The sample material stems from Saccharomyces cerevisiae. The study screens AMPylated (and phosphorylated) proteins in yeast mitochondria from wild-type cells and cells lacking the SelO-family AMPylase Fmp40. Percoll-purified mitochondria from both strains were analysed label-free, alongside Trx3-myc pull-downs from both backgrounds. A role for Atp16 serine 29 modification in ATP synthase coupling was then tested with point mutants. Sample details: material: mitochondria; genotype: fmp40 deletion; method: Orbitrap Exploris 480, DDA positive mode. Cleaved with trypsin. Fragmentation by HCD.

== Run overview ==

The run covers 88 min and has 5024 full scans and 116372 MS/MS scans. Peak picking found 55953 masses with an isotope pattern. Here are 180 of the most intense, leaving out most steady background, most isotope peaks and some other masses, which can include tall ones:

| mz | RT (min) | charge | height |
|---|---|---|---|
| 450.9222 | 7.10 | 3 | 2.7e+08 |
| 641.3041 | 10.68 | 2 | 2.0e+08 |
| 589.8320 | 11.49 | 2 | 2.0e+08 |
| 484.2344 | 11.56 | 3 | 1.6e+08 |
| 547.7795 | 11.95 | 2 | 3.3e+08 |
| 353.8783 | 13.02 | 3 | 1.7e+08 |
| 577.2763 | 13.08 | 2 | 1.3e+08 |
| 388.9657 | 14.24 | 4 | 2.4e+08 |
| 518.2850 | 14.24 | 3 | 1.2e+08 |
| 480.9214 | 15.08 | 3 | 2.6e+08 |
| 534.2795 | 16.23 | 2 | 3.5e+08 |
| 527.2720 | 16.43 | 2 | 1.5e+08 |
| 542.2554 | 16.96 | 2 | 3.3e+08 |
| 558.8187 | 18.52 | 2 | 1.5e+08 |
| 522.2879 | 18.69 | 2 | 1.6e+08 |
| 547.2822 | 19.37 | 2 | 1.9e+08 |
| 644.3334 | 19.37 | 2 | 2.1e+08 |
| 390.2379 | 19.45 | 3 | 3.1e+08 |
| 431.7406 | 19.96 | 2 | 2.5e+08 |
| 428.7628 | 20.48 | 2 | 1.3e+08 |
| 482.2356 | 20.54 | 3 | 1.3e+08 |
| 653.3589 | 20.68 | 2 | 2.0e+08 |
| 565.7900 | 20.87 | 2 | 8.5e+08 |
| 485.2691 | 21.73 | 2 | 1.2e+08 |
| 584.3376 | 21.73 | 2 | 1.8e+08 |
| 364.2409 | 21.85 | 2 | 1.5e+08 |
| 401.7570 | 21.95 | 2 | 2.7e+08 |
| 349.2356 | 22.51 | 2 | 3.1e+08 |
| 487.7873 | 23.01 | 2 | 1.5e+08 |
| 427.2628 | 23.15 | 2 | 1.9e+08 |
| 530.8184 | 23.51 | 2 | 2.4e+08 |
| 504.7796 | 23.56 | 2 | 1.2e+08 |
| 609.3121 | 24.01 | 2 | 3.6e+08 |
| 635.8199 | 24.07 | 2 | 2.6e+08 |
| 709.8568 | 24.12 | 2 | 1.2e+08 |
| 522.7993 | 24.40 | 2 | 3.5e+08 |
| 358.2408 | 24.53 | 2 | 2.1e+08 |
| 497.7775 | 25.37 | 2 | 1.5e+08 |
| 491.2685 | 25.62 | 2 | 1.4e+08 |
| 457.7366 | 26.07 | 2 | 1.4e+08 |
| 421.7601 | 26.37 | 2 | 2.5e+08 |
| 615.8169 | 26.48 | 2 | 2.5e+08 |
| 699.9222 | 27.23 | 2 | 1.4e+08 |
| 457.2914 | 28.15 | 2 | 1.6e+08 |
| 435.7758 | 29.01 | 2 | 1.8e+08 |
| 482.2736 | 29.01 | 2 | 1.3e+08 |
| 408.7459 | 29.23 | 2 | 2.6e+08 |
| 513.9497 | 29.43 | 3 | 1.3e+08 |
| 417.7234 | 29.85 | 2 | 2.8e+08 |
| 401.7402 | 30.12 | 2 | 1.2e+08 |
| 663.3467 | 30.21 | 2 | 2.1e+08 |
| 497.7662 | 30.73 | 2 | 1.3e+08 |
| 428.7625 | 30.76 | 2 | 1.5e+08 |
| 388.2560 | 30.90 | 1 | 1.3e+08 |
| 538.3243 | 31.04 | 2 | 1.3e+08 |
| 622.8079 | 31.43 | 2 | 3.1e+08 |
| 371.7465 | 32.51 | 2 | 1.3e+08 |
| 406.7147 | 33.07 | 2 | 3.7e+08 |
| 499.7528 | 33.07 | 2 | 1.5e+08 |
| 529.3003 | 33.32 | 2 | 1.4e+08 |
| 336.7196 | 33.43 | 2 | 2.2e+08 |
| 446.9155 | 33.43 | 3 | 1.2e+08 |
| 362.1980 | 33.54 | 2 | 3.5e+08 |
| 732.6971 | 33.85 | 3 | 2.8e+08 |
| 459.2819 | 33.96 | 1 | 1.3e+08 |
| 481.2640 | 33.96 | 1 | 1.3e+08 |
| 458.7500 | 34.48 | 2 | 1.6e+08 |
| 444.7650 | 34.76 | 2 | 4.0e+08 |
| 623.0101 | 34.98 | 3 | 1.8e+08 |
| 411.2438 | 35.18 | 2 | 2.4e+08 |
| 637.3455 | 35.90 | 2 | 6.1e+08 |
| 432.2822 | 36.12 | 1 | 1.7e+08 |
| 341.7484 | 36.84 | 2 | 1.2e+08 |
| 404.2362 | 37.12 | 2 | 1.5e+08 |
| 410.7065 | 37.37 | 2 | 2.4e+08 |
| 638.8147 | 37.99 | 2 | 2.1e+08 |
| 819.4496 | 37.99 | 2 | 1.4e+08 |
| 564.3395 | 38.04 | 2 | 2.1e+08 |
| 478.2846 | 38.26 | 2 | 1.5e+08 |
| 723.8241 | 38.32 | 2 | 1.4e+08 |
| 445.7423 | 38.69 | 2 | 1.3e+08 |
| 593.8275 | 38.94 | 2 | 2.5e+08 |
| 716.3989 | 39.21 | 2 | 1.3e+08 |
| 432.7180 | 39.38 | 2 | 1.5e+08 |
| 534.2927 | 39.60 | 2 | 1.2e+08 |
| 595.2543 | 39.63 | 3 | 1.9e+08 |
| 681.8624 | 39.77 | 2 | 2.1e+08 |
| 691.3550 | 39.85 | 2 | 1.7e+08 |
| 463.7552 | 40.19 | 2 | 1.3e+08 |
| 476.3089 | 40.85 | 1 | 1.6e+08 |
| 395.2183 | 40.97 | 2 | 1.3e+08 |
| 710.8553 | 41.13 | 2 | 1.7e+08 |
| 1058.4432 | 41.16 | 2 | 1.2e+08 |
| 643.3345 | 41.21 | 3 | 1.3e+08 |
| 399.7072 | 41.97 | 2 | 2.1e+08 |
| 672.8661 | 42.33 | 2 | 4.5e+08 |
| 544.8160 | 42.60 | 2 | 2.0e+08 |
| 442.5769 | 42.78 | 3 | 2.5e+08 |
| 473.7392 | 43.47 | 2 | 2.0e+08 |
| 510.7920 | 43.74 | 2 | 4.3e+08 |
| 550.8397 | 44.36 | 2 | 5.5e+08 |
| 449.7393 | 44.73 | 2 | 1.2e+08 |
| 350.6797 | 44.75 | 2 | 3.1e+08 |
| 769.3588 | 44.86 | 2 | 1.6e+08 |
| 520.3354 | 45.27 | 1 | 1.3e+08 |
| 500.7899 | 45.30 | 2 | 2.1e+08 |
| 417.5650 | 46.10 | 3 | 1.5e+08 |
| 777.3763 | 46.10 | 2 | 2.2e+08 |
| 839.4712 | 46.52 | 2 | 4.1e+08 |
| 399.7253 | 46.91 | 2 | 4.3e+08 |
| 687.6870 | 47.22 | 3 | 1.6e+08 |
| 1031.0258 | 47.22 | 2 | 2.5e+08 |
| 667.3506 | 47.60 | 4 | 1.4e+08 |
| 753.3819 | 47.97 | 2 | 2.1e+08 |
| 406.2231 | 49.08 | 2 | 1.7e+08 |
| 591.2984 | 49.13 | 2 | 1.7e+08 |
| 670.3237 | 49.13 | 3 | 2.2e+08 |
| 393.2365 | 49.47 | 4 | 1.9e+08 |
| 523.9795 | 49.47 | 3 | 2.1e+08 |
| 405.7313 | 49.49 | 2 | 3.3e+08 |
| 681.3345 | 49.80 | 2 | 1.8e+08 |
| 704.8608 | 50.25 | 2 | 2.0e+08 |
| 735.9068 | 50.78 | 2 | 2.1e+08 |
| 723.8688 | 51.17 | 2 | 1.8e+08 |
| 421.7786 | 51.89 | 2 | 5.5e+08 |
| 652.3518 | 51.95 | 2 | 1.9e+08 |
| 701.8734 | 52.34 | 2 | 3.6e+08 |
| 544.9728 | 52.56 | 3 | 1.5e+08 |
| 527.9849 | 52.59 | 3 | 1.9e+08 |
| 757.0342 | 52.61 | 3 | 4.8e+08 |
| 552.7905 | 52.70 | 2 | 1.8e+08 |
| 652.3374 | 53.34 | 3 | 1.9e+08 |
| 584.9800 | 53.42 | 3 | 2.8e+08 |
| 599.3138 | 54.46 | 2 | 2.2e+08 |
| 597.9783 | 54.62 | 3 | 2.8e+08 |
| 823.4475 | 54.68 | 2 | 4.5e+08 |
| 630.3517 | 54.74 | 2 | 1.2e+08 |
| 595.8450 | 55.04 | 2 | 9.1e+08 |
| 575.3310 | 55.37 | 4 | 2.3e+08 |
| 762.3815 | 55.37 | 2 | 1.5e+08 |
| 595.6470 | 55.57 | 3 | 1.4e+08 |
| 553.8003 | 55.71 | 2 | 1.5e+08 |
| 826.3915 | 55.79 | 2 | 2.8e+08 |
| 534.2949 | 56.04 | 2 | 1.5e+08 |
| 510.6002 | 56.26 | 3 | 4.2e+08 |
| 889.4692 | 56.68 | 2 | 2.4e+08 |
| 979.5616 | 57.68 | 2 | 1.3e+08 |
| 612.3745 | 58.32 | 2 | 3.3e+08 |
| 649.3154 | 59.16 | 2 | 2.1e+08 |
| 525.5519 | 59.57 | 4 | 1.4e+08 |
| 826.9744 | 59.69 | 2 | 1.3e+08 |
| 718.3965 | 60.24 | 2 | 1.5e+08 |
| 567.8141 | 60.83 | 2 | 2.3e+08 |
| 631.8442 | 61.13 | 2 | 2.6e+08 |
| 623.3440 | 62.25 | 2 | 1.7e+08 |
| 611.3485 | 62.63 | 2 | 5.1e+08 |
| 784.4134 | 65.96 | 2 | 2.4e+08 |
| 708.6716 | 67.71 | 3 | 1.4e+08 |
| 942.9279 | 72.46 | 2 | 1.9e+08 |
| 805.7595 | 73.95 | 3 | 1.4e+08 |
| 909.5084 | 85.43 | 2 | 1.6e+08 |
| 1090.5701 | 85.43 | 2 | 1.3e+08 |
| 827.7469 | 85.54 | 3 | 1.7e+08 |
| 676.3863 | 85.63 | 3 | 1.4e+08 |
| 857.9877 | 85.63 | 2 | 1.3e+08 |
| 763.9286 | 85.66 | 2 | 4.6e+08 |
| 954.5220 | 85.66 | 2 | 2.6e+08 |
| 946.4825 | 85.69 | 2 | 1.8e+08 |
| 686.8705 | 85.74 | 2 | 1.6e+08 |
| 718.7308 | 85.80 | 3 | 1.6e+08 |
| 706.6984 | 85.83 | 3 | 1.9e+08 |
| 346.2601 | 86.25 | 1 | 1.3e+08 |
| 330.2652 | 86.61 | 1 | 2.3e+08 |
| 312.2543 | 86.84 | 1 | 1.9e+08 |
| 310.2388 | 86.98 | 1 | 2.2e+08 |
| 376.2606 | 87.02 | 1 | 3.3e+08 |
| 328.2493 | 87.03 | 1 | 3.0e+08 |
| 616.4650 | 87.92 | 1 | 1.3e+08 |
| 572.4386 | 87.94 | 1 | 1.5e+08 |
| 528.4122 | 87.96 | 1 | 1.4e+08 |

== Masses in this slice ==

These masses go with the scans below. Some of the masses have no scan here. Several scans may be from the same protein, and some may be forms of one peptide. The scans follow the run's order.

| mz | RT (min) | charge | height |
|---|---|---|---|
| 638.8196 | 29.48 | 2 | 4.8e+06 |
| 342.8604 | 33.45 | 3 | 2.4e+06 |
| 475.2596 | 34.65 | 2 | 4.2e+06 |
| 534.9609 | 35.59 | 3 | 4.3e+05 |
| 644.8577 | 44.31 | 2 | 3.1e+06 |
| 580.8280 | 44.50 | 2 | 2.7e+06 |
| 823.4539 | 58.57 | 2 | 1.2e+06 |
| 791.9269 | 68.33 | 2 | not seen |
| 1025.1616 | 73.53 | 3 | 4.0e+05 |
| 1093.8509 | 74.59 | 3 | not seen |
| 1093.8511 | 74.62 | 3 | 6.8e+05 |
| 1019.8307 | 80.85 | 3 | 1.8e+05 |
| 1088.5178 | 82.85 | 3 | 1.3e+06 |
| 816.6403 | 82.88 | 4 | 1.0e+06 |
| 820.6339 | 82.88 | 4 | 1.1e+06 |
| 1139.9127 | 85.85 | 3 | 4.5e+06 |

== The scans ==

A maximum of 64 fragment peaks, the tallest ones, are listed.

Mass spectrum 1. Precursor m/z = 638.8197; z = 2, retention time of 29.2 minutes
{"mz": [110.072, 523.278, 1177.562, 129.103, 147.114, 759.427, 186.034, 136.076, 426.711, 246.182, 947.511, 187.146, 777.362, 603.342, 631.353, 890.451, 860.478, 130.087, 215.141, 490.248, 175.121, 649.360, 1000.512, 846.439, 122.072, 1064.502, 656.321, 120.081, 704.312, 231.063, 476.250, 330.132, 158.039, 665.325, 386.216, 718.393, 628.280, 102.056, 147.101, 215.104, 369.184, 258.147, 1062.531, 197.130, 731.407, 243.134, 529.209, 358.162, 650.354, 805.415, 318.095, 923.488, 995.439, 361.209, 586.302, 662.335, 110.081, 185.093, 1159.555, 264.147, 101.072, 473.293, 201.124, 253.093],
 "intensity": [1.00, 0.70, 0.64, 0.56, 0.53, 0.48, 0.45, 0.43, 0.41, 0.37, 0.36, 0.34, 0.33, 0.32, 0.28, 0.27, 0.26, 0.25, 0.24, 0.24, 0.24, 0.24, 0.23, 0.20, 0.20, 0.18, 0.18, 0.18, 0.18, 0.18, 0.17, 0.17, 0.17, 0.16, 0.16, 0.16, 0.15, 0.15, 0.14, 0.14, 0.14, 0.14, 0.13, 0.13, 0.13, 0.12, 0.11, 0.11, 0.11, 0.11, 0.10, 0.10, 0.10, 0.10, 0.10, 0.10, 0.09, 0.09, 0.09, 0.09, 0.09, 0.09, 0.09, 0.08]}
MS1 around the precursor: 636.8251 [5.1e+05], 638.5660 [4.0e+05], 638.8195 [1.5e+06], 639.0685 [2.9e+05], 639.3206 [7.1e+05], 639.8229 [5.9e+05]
Fragment annotation:
ion	m/z
immonium E	102.056
y1-H2O	129.103
y1-NH3	130.087
y1	147.114
b2	215.104
y2	246.182
int(TGV)	258.147
int(N(deam)DS)	318.095
b3	330.132
int(IED)	358.162
y3	361.209
y4	490.248
y5-NH3	586.302
y5	603.342
y7	759.427
y8	860.478
y9	947.511
y10	1062.531
y11-H2O	1159.555
y11	1177.562
Candidates, best first:
- VN(deam)DSTGVIEDVK - 99%
Protein: Iron sulfur cluster assembly protein 1, mitochondrial (ISU1, Q03020)

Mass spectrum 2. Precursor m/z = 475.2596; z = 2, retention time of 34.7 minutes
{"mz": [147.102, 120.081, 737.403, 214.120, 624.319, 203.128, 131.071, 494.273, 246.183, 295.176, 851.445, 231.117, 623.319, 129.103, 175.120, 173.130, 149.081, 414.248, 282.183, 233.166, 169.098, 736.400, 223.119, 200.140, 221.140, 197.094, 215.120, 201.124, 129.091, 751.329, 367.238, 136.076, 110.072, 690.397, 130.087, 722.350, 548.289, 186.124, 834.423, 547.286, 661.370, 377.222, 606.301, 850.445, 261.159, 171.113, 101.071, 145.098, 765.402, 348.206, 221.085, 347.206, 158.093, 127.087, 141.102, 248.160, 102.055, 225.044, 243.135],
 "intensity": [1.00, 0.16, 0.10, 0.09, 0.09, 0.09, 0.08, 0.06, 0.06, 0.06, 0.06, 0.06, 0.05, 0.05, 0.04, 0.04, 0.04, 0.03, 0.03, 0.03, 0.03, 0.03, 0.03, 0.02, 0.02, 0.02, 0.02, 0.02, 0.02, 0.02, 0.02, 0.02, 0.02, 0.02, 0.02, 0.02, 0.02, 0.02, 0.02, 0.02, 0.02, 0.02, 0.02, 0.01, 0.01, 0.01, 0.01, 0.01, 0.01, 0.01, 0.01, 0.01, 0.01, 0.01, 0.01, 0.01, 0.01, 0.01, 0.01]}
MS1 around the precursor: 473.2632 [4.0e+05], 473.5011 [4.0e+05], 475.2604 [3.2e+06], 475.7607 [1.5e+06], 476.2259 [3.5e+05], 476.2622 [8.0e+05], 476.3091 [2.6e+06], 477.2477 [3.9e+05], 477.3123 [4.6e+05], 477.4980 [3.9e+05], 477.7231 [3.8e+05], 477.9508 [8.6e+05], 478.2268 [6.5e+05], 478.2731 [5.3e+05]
Fragment annotation:
ion	m/z
immonium E	102.055
immonium F	120.081
y1-NH3	158.093
y1	175.120
a2	186.124
b2-NH3	197.094
b2	214.120
y3	347.206
y4	494.273
y5	623.319
y6	736.400
y7	850.445
Candidates, best first:
- VNIEFATR - 95%
Protein: Non-selective voltage-gated ion channel 1 (POR1, P04840)

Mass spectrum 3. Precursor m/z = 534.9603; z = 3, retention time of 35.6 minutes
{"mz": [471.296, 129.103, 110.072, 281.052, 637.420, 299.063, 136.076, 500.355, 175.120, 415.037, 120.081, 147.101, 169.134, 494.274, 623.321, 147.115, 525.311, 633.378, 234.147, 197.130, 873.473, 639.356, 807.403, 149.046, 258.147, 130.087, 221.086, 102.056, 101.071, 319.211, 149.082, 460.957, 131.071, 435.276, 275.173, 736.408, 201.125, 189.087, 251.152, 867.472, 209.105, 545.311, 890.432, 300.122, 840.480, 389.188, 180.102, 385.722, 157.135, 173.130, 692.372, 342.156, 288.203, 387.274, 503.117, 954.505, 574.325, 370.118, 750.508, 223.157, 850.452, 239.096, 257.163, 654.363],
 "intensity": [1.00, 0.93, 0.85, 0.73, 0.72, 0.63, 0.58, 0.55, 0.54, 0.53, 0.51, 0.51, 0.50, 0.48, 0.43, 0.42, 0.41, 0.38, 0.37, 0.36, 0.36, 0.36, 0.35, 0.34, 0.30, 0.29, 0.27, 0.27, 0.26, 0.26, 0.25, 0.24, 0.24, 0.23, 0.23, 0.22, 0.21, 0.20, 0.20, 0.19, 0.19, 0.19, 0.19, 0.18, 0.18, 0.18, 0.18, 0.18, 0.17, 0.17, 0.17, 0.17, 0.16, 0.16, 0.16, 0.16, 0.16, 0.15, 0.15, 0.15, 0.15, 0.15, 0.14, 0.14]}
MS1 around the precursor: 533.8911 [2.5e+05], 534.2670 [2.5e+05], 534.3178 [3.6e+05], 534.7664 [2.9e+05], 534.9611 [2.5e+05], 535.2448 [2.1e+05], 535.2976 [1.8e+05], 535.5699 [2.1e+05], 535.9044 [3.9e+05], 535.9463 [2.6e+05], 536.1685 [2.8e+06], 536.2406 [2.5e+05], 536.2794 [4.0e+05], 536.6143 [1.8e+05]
Compared with scan 2, the neutral mass is about 653.35 Da heavier. Recurring here: that scan's y1, y4, y5, y6 and y7. Moved by the same mass: scan 2's b2 to 867.472 (b8 here).
Fragment annotation:
ion	m/z
immonium E	102.056
immonium F	120.081
y1	175.120
b4-H2O	435.276
y4	494.274
y5	623.321
b6	654.363
y6	736.408
y7	850.452
b8	867.472
Candidates, best first:
- KLPNSNVNIEFATR - 90%
Protein: Non-selective voltage-gated ion channel 1 (POR1, P04840)

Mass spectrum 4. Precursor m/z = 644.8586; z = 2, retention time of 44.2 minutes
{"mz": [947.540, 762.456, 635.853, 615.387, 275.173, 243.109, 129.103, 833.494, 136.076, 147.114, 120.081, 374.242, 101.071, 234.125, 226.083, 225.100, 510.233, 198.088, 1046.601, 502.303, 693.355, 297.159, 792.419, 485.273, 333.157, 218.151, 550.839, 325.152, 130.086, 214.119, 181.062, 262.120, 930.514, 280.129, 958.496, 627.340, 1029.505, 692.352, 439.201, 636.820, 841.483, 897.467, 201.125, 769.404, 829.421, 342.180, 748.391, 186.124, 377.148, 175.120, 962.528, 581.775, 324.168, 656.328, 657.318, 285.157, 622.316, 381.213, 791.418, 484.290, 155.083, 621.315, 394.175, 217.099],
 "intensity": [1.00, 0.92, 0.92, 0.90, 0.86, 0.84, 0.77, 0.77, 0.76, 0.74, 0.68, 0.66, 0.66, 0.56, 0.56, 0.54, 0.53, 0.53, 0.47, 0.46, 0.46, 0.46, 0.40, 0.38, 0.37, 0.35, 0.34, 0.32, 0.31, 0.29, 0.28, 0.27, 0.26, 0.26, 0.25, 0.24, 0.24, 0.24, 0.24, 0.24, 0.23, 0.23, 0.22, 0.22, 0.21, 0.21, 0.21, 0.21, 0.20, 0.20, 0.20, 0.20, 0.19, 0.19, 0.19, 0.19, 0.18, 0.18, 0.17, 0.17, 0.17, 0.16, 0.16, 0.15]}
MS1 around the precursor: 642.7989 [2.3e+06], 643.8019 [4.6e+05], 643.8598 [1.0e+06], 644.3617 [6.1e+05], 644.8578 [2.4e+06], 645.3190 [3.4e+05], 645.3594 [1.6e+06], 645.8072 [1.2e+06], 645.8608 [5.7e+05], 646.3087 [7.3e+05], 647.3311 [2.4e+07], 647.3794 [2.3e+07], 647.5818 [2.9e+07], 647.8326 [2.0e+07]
Fragment annotation:
ion	m/z
a1	101.071
immonium F	120.081
y1-H2O	129.103
y1-NH3	130.086
y1	147.114
int(NV-CO)	186.124
y2-NH3	201.125
int(NV)	214.119
y2	218.151
b2-H2O	225.100
b2-NH3	226.083
b2	243.109
y3	275.173
int(VNA)	285.157
b3-H2O	324.168
b3-NH3	325.152
int(NAF)	333.157
b3	342.180
y4	374.242
b4-NH3	439.201
y5-NH3	485.273
y5	502.303
b5-NH3	510.233
y6	615.387
parent-H2O++	635.853
y7	762.456
b7-H2O	769.404
y8	833.494
b8-H2O	897.467
y9-NH3	930.514
y9	947.540
y10	1046.601
Candidates, best first:
- QNVNAFLQVGAK - 99%
Protein: Non-selective voltage-gated ion channel 1 (POR1, P04840)

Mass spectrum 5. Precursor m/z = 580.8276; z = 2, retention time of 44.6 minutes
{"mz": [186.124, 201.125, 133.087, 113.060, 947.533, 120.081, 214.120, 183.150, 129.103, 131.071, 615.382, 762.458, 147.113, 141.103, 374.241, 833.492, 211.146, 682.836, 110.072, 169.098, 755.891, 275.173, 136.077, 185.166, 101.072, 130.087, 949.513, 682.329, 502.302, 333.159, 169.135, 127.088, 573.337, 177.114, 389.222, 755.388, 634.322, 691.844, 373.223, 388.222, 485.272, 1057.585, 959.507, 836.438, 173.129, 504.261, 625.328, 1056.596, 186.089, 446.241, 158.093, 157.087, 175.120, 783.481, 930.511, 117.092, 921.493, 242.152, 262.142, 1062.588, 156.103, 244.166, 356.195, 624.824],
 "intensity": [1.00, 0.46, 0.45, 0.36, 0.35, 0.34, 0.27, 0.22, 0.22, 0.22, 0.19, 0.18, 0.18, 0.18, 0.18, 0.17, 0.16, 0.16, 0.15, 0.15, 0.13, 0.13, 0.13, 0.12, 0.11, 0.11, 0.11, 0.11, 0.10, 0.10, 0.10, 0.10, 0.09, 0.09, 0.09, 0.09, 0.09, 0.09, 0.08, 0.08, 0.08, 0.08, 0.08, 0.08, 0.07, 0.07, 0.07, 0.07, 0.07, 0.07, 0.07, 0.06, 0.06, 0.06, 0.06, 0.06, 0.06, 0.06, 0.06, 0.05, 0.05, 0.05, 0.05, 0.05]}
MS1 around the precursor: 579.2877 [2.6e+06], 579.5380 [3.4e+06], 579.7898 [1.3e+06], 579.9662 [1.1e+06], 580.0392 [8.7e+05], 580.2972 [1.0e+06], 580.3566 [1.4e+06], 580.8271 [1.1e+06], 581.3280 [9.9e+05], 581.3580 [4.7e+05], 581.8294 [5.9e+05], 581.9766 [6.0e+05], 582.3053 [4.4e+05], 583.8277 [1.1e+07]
Against scan 4, the neutral mass is about 128.06 Da lighter. Recurring here: scan 4's y1, y3, y4, y5, y6, y7, y8 and y9. Moved by the same mass: scan 4's b3 to 214.120 (b2 here).
Fragment annotation:
ion	m/z
immonium Q	101.072
immonium F	120.081
y1-H2O	129.103
y1-NH3	130.087
y1	147.113
int(NA-CO)	158.093
int(NA)	186.089
a2	186.124
y2-NH3	201.125
b2	214.120
int(LQ)	242.152
y3	275.173
int(NAF)	333.159
int(QVGA)	356.195
y4	374.241
int(FLQ)	389.222
int(NAFL)	446.241
y5-NH3	485.272
y5	502.302
y6	615.382
y7	762.458
y8	833.492
y9-NH3	930.511
y9	947.533
Candidates, best first:
- NVNAFLQVGAK - 99%
Protein: Non-selective voltage-gated ion channel 1 (POR1, P04840)

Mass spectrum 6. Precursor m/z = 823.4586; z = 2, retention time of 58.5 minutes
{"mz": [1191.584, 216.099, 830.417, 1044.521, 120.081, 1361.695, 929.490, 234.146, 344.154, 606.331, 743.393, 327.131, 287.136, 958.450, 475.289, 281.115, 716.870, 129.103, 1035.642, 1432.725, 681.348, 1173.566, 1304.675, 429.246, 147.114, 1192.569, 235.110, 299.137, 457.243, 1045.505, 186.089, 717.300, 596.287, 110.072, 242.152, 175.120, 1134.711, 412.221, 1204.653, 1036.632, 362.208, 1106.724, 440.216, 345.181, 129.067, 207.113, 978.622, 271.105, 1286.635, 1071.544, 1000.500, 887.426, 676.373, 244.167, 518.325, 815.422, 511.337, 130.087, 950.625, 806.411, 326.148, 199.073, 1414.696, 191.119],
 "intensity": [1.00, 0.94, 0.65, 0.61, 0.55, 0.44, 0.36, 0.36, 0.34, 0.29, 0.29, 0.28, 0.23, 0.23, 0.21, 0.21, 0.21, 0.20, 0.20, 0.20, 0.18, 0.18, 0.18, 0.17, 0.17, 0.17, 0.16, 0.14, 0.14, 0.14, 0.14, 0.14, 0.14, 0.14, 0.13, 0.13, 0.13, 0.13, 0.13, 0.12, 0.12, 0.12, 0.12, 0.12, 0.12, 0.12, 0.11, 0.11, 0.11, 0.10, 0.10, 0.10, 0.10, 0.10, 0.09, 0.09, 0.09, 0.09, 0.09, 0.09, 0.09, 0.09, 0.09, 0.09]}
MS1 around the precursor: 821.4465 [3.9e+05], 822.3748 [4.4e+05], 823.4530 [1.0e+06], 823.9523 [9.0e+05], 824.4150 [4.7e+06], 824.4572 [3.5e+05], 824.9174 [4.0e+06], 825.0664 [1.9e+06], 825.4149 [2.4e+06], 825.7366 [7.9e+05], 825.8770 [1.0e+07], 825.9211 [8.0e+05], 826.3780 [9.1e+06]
Fragment annotation:
ion	m/z
immonium F	120.081
b2	242.152
y2	281.115
b4	511.337
b10++	518.325
a9	950.625
b9	978.622
b10	1035.642
b11	1134.711
Candidates, best first:
- QLLRPGVTLGVGSSFD - 55%
Protein: Non-selective voltage-gated ion channel 1 (POR1, P04840), if the peptide is right

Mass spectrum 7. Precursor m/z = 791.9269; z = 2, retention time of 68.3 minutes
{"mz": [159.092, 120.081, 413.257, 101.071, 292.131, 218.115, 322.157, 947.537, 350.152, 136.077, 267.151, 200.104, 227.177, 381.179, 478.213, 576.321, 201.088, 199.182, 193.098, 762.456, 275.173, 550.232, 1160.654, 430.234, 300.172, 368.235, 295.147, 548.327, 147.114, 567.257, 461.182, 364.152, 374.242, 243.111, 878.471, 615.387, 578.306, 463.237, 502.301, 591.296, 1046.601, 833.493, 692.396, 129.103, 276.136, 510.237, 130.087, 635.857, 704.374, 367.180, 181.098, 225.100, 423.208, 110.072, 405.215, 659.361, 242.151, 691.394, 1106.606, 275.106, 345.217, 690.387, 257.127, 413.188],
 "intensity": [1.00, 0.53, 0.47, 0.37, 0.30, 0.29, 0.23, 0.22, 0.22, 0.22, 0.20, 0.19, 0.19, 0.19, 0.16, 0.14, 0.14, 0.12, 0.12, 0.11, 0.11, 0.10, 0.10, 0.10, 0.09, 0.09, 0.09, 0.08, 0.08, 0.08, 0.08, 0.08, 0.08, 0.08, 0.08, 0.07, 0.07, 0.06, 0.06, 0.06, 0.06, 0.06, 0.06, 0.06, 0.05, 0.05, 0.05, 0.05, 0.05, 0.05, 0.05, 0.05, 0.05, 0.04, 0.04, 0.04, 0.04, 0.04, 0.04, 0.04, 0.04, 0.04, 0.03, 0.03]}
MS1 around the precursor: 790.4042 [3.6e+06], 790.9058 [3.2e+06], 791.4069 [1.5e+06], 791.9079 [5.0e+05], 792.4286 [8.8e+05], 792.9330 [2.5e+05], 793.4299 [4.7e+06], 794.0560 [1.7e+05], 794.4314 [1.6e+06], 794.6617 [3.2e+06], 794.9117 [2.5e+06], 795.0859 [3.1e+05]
Against scan 4, the neutral mass is about 294.14 Da heavier. The peaks in common include scan 4's y3, y4, y5, y6, y7, y8, y9 and y10.
Fragment annotation:
ion	m/z
immonium Q	101.071
immonium F	120.081
y1-H2O	129.103
y1-NH3	130.087
y1	147.114
a2	267.151
y3	275.173
b2	295.147
y4	374.242
b3	423.208
y5	502.301
y6	615.387
y7	762.456
y8	833.493
y9	947.537
y10	1046.601
y11	1160.654
Candidates, best first:
- FFQNVNAFLQVGAK - 99%
Protein: Non-selective voltage-gated ion channel 1 (POR1, P04840)

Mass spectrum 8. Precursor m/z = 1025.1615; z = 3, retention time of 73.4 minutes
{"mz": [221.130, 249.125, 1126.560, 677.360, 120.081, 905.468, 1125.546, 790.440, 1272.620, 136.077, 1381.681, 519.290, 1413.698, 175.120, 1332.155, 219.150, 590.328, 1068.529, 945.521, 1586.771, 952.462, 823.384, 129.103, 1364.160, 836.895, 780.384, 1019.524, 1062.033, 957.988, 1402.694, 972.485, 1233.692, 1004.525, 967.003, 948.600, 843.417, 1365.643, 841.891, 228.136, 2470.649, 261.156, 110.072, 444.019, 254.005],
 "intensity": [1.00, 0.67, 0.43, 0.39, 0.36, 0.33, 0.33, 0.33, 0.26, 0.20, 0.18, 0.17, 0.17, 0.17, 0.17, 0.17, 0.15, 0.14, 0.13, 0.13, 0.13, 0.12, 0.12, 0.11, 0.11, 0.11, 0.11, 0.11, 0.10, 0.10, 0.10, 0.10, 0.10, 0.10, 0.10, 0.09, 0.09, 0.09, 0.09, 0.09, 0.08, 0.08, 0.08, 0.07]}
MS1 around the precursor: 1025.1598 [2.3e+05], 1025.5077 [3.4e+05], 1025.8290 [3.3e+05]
Fragment annotation:
ion	m/z
immonium H	110.072
immonium F	120.081
immonium Y	136.077
y1	175.120
a2	221.130
b2	249.125
y5	519.290
y6	590.328
y7	677.360
y8	790.440
b17++	836.895
y17++	843.417
y9	905.468
b9	952.462
y10	1068.529
y11	1125.546
y12	1272.620
y16	1586.771
Candidates, best first:
- TFVGDLTM(ox)AHEGIVGGAEFGYDISAGSISR - 90%
Protein: Non-selective voltage-gated ion channel 1 (POR1, P04840)

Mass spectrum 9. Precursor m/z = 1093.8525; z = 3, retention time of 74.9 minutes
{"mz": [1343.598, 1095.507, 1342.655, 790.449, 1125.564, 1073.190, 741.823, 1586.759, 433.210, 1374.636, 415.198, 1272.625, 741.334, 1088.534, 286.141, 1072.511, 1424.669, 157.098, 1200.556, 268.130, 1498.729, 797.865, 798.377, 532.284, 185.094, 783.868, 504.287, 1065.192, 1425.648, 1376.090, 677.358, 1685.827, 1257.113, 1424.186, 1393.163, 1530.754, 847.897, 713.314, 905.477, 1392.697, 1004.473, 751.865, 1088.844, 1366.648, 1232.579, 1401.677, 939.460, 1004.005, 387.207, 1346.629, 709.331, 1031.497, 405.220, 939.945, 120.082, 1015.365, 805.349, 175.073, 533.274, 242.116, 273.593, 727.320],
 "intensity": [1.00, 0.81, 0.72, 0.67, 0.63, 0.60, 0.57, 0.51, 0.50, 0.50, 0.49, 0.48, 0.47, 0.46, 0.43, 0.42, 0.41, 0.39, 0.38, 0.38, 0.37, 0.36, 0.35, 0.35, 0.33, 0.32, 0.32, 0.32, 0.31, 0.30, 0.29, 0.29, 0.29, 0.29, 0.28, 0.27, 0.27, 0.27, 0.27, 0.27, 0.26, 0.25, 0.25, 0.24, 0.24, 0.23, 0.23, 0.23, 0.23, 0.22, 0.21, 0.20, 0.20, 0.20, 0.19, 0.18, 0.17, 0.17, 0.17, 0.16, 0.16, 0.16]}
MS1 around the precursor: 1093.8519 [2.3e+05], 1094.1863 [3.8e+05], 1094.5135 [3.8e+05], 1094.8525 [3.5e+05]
Fragment annotation:
ion	m/z
immonium F	120.082
a2	157.098
b2	185.094
b3-H2O	268.130
b3	286.141
y8-NH3++	387.207
b4-H2O	415.198
b4	433.210
a5	504.287
b5	532.284
y7	677.358
b14++	741.334
y8	790.449
b15++	797.865
y9	905.477
b19++	939.945
b20++	1004.473
y21++	1072.511
y11	1125.564
y12	1272.625
y27++	1374.636
y13	1401.677
y28++	1424.186
y16	1586.759
y17	1685.827
Candidates, best first:
- SPTFVGDLTM(ox)AHEGIVGGAEFGYDISAGSISR with a sodium ion in place of a proton (+21.982 Da); the site is not settled - 40%
Protein: Non-selective voltage-gated ion channel 1 (POR1, P04840), if the peptide is right

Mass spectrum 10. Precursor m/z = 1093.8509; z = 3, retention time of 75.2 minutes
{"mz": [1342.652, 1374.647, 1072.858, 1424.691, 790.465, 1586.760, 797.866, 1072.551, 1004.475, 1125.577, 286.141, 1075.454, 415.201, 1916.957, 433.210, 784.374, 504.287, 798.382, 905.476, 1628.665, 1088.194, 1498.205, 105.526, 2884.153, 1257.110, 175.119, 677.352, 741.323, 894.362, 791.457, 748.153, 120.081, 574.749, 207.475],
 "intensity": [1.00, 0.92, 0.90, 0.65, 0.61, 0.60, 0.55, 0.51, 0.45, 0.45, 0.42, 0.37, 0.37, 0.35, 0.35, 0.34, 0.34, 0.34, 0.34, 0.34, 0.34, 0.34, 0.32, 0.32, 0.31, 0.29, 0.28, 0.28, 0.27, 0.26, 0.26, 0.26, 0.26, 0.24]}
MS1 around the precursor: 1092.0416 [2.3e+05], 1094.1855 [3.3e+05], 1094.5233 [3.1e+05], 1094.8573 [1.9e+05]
Fragment annotation:
ion	m/z
immonium F	120.081
y1	175.119
b3	286.141
b4-H2O	415.201
b4	433.210
y7	677.352
b14++	741.323
b15++	797.866
y9	905.476
b20++	1004.475
parent-NH3+++	1088.194
y11	1125.577
y27++	1374.647
y16	1586.760
Candidates, best first:
- SPTFVGDLTM(ox)AHEGIVGGAEFGYDISAGSISR, carrying a sodium ion in place of a proton (+21.982 Da) at an undetermined site - 40%
Protein: Non-selective voltage-gated ion channel 1 (POR1, P04840), if the peptide is right

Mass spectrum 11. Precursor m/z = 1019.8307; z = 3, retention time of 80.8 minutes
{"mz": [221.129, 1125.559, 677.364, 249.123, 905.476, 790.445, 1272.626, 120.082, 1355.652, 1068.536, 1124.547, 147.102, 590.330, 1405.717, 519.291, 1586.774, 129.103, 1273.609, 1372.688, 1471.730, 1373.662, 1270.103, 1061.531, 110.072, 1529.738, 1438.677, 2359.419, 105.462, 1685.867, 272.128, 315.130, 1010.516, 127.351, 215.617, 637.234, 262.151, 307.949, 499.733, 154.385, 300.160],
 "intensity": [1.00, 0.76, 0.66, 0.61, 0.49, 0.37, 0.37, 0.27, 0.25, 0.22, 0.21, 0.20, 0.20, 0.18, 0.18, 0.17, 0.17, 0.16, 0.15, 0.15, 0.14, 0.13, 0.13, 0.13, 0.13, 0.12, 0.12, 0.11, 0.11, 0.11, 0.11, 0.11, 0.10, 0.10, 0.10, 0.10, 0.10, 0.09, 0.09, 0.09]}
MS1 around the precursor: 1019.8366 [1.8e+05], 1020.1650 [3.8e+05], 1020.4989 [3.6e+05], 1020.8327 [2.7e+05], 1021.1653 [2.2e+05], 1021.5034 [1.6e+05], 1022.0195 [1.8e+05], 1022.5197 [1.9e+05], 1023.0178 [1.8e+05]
Against scan 8, the neutral mass is about 15.99 Da lighter. Shared peaks include that scan's y6, y7, y8, y9, y10, y11, y12 and y16.
Fragment annotation:
ion	m/z
immonium H	110.072
immonium F	120.082
a2	221.129
b2	249.123
y2	262.151
int(VGD)	272.128
int(GGAE)	315.130
y5	519.291
y6	590.330
y7	677.364
y8	790.445
y9	905.476
y21++	1061.531
y10	1068.536
y11	1125.559
b25++	1270.103
y12	1272.626
y27++	1355.652
b14	1471.730
y15	1529.738
y16	1586.774
Candidates, best first:
- TFVGDLTMAHEGIVGGAEFGYDISAGSISR - 90%
Protein: Non-selective voltage-gated ion channel 1 (POR1, P04840)

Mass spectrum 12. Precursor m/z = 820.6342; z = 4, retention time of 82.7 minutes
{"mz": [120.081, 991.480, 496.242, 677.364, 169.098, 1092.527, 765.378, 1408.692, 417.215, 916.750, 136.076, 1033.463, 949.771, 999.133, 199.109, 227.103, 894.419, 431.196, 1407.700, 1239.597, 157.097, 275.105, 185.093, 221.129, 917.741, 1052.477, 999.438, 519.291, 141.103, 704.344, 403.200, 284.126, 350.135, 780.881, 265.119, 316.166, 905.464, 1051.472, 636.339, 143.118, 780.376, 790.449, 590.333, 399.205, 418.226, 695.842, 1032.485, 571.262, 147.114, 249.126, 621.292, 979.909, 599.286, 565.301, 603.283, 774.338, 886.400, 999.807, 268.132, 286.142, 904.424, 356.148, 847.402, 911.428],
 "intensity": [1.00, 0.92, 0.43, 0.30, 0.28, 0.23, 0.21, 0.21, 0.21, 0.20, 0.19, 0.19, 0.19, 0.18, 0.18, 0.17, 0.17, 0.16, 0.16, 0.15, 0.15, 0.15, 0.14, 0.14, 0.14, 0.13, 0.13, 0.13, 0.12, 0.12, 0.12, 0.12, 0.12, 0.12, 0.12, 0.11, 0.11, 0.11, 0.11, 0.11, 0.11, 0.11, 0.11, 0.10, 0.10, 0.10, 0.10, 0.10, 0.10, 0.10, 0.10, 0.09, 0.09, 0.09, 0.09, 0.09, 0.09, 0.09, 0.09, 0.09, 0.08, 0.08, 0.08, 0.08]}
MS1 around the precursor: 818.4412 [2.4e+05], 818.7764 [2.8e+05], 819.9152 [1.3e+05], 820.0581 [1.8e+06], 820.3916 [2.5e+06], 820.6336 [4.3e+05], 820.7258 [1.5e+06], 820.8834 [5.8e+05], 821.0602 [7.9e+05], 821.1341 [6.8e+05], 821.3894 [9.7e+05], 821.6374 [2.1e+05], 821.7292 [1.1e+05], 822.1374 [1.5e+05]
Fragment annotation:
ion	m/z
immonium F	120.081
immonium Y	136.076
a2	157.097
b2	185.093
b3-H2O	268.132
b3	286.142
y5	519.291
y6	590.333
y7	677.364
b7	704.344
y15++	765.378
y8	790.449
b16++	847.402
b18++	904.424
y9	905.464
y27+++	916.750
y28+++	949.771
y30+++	1032.485
b12-H2O	1239.597
Candidates, best first:
- SPTFVGDLTMAHEGIVGGAEFGYDISAGSISR and a potassium ion in place of a proton (+37.956 Da), position not fixed by the fragments - 40%
Protein: Non-selective voltage-gated ion channel 1 (POR1, P04840), if the peptide is right

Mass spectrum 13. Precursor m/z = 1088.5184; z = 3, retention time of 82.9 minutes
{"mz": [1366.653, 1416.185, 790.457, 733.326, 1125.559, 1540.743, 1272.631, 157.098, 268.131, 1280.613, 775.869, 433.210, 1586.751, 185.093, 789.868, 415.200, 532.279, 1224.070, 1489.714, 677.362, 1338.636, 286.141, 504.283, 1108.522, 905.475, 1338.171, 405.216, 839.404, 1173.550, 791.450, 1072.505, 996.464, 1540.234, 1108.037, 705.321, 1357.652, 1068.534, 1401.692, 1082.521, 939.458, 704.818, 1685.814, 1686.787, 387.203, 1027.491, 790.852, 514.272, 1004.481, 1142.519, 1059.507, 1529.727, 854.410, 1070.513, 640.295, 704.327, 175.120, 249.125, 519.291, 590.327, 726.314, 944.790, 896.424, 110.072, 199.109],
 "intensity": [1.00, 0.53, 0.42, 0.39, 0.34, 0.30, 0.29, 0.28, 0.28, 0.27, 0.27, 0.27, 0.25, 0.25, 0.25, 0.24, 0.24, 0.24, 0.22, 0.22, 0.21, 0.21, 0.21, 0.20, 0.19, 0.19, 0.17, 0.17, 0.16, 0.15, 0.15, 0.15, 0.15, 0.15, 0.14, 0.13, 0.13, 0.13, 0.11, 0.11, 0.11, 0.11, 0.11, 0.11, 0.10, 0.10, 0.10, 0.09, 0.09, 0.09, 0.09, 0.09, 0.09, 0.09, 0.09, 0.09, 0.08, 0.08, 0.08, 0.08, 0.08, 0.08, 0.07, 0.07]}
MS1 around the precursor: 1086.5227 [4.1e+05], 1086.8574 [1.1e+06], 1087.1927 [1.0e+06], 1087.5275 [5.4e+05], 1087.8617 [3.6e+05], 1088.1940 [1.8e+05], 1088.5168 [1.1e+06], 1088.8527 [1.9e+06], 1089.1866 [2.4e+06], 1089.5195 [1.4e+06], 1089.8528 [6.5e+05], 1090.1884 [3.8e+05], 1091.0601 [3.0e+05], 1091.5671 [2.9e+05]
Compared with scan 11, this peptide measures about 206.06 Da heavier. Recurring here: that scan's y7, y8, y9, y10, y11, y12, y15 and y16.
Fragment annotation:
ion	m/z
immonium H	110.072
a2	157.098
y1	175.120
b2	185.093
int(PT)	199.109
int(TF)	249.125
b3-H2O	268.131
b3	286.141
a4	405.216
b4-H2O	415.200
b4	433.210
a5	504.283
b5-H2O	514.272
y5	519.291
b5	532.279
y6	590.327
y7	677.362
b7	704.327
b13++	704.818
b13++ iso1	705.321
b14++	733.326
b15++	789.868
y8	790.457
b16++	839.404
b18++	896.424
y9	905.475
b20++	996.464
y31+++	1059.507
y10	1068.534
y21++	1072.505
parent-H2O+++	1082.521
y22++	1108.037
y11-NH3	1108.522
y11	1125.559
y23++	1173.550
y24++	1224.070
y12	1272.631
y25++	1280.613
y27-H2O++	1357.652
y27++	1366.653
y28++	1416.185
y29++	1489.714
y15	1529.727
y30++	1540.234
y30++ iso1	1540.743
y16	1586.751
y17	1685.814
Candidates, best first:
- SPTFVGDLTMAHEGIVGGAEFGYDISAGSISR with a sodium ion in place of a proton (+21.982 Da) (unlocalised) - 90%
Protein: Non-selective voltage-gated ion channel 1 (POR1, P04840)

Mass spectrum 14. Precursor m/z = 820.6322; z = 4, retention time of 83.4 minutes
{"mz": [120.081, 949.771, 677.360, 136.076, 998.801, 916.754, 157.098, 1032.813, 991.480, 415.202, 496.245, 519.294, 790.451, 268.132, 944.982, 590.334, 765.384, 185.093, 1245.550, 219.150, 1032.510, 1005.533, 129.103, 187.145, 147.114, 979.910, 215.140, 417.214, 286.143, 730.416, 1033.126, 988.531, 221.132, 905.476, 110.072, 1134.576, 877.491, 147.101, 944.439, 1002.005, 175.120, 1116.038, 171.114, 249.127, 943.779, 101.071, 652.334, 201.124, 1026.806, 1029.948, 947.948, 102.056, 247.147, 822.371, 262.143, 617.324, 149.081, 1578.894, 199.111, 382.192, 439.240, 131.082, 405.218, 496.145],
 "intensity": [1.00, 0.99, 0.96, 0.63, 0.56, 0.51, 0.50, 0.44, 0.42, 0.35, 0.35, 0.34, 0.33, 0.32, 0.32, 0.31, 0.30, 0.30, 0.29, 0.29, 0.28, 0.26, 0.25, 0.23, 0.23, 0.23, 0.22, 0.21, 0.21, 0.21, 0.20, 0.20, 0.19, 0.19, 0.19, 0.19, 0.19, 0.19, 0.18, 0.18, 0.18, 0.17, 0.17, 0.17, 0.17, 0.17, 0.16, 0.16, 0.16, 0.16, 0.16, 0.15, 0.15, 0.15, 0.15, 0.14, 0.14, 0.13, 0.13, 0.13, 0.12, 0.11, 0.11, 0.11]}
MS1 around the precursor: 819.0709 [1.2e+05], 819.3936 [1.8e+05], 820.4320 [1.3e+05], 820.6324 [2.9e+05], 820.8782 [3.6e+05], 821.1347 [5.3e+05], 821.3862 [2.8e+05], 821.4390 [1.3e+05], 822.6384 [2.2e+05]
Fragment annotation:
ion	m/z
immonium E	102.056
immonium H	110.072
immonium F	120.081
immonium Y	136.076
a2	157.098
int(GI)	171.114
y1	175.120
b2	185.093
int(LT-CO)	187.145
int(PT)	199.111
int(IS)	201.124
int(LT)	215.140
int(FV-CO)	219.150
int(TF-CO)	221.132
int(FV)	247.147
int(TF)	249.127
b3-H2O	268.132
b3	286.143
int(TFVG)	405.218
b4-H2O	415.202
y5	519.294
y6	590.334
y7	677.360
y15++	765.384
y8	790.451
y9	905.476
y27+++	916.754
y28+++	949.771
y29+++	998.801
b24++	1245.550
Candidates, best first:
- SPTFVGDLTMAHEGIVGGAEFGYDISAGSISR + a calcium ion in place of two protons (+37.947 Da) (site open) - 40%
Protein: Non-selective voltage-gated ion channel 1 (POR1, P04840), if the peptide is right

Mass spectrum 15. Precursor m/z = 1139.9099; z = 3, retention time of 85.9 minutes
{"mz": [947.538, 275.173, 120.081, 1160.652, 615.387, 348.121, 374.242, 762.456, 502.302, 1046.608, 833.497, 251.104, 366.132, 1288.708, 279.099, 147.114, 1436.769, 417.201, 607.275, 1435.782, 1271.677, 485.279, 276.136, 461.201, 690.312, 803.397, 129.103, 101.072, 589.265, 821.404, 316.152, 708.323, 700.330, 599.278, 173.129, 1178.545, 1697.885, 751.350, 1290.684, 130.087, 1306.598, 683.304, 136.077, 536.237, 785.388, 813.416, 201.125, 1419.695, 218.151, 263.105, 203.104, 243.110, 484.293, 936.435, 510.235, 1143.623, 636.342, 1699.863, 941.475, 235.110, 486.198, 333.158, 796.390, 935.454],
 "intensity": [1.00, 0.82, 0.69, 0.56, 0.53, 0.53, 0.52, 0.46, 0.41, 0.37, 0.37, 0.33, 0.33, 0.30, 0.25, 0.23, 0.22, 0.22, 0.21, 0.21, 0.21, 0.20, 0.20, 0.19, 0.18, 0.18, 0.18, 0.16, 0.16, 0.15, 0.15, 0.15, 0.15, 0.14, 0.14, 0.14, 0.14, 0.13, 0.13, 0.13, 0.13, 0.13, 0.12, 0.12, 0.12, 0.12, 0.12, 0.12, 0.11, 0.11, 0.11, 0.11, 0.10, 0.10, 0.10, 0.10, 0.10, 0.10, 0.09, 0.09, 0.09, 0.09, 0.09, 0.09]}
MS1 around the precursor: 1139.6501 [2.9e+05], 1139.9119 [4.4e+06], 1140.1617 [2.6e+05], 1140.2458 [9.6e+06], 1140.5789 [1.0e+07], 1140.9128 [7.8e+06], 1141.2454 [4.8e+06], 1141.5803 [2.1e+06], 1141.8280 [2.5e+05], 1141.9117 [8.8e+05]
Relative to scan 7, the neutral mass is about 1834.87 Da heavier. The peaks in common include that scan's y4, y5, y6, y7, y8, y9, y10 and y11.
Fragment annotation:
ion	m/z
immonium Q	101.072
immonium F	120.081
y1-H2O	129.103
y1-NH3	130.087
immonium Y	136.077
y1	147.114
y2-NH3	201.125
int(TT)	203.104
y2	218.151
int(DF-CO)	235.110
int(QN)	243.110
a2	251.104
int(DF)	263.105
y3	275.173
int(FQ)	276.136
b2	279.099
int(TVD)	316.152
int(NAF)	333.158
b3-H2O	348.121
b3	366.132
y4	374.242
int(TTVD)	417.201
b4-H2O	461.201
y5-NH3	485.279
int(NNEQ)	486.198
y5	502.302
b5	536.237
b6-H2O	589.265
b6	607.275
y6	615.387
y12-NH3++	636.342
b7-H2O	690.312
b7	708.323
y7	762.456
b8-H2O	803.397
b8	821.404
y8	833.497
b9	935.454
y9	947.538
y10	1046.608
y11-NH3	1143.623
y11	1160.652
b11	1178.545
y12-NH3	1271.677
y12	1288.708
b12	1306.598
b13	1419.695
y13	1435.782
y15	1697.885
Candidates, best first:
- DYSLGATLNNEQITTVDFFQNVNAFLQVGAK - 99%
Protein: Non-selective voltage-gated ion channel 1 (POR1, P04840)

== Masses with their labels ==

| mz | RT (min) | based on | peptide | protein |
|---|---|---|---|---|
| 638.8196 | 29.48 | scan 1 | VN(deam)DSTGVIEDVK | ISU1 |
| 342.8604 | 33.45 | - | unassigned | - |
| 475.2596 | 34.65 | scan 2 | VNIEFATR | POR1 |
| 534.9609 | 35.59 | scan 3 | KLPNSNVNIEFATR | POR1 |
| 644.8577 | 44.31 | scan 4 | QNVNAFLQVGAK | POR1 |
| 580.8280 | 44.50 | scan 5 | NVNAFLQVGAK | POR1 |
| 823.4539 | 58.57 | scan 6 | QLLRPGVTLGVGSSFD (uncertain) | POR1, if the peptide is right |
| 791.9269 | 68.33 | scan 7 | FFQNVNAFLQVGAK | POR1 |
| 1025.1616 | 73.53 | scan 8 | TFVGDLTM(ox)AHEGIVGGAEFGYDISAGSISR | POR1 |
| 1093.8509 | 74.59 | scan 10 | SPTFVGDLTM(ox)AHEGIVGGAEFGYDISAGSISR and a sodium ion in place of a proton (+21.982 Da), position not fixed by the fragments (only a guess) | POR1, if the peptide is right |
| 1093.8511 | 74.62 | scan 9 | SPTFVGDLTM(ox)AHEGIVGGAEFGYDISAGSISR and a sodium ion in place of a proton (+21.982 Da), position not fixed by the fragments (only a guess) | POR1, if the peptide is right |
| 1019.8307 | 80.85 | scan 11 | TFVGDLTMAHEGIVGGAEFGYDISAGSISR | POR1 |
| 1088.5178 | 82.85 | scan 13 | SPTFVGDLTMAHEGIVGGAEFGYDISAGSISR + a sodium ion in place of a proton (+21.982 Da) (site open) | POR1 |
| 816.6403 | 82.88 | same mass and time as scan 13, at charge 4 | SPTFVGDLTMAHEGIVGGAEFGYDISAGSISR with a sodium ion in place of a proton (+21.982 Da); the site is not settled | POR1 |
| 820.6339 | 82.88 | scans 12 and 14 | SPTFVGDLTMAHEGIVGGAEFGYDISAGSISR with a potassium ion in place of a proton (+37.956 Da) (unlocalised) (only a guess) | POR1, if the peptide is right |
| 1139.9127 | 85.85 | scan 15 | DYSLGATLNNEQITTVDFFQNVNAFLQVGAK | POR1 |

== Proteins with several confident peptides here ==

- Scans 2, 3, 4, 5, 7, 8, 11, 13 and 15: 8 peptides of Non-selective voltage-gated ion channel 1 (POR1, P04840). These scans cover residues 133-164, 175-205 and 211-224 of its 283 residues. Scans 6, 9, 10, 12 and 14 may belong here too.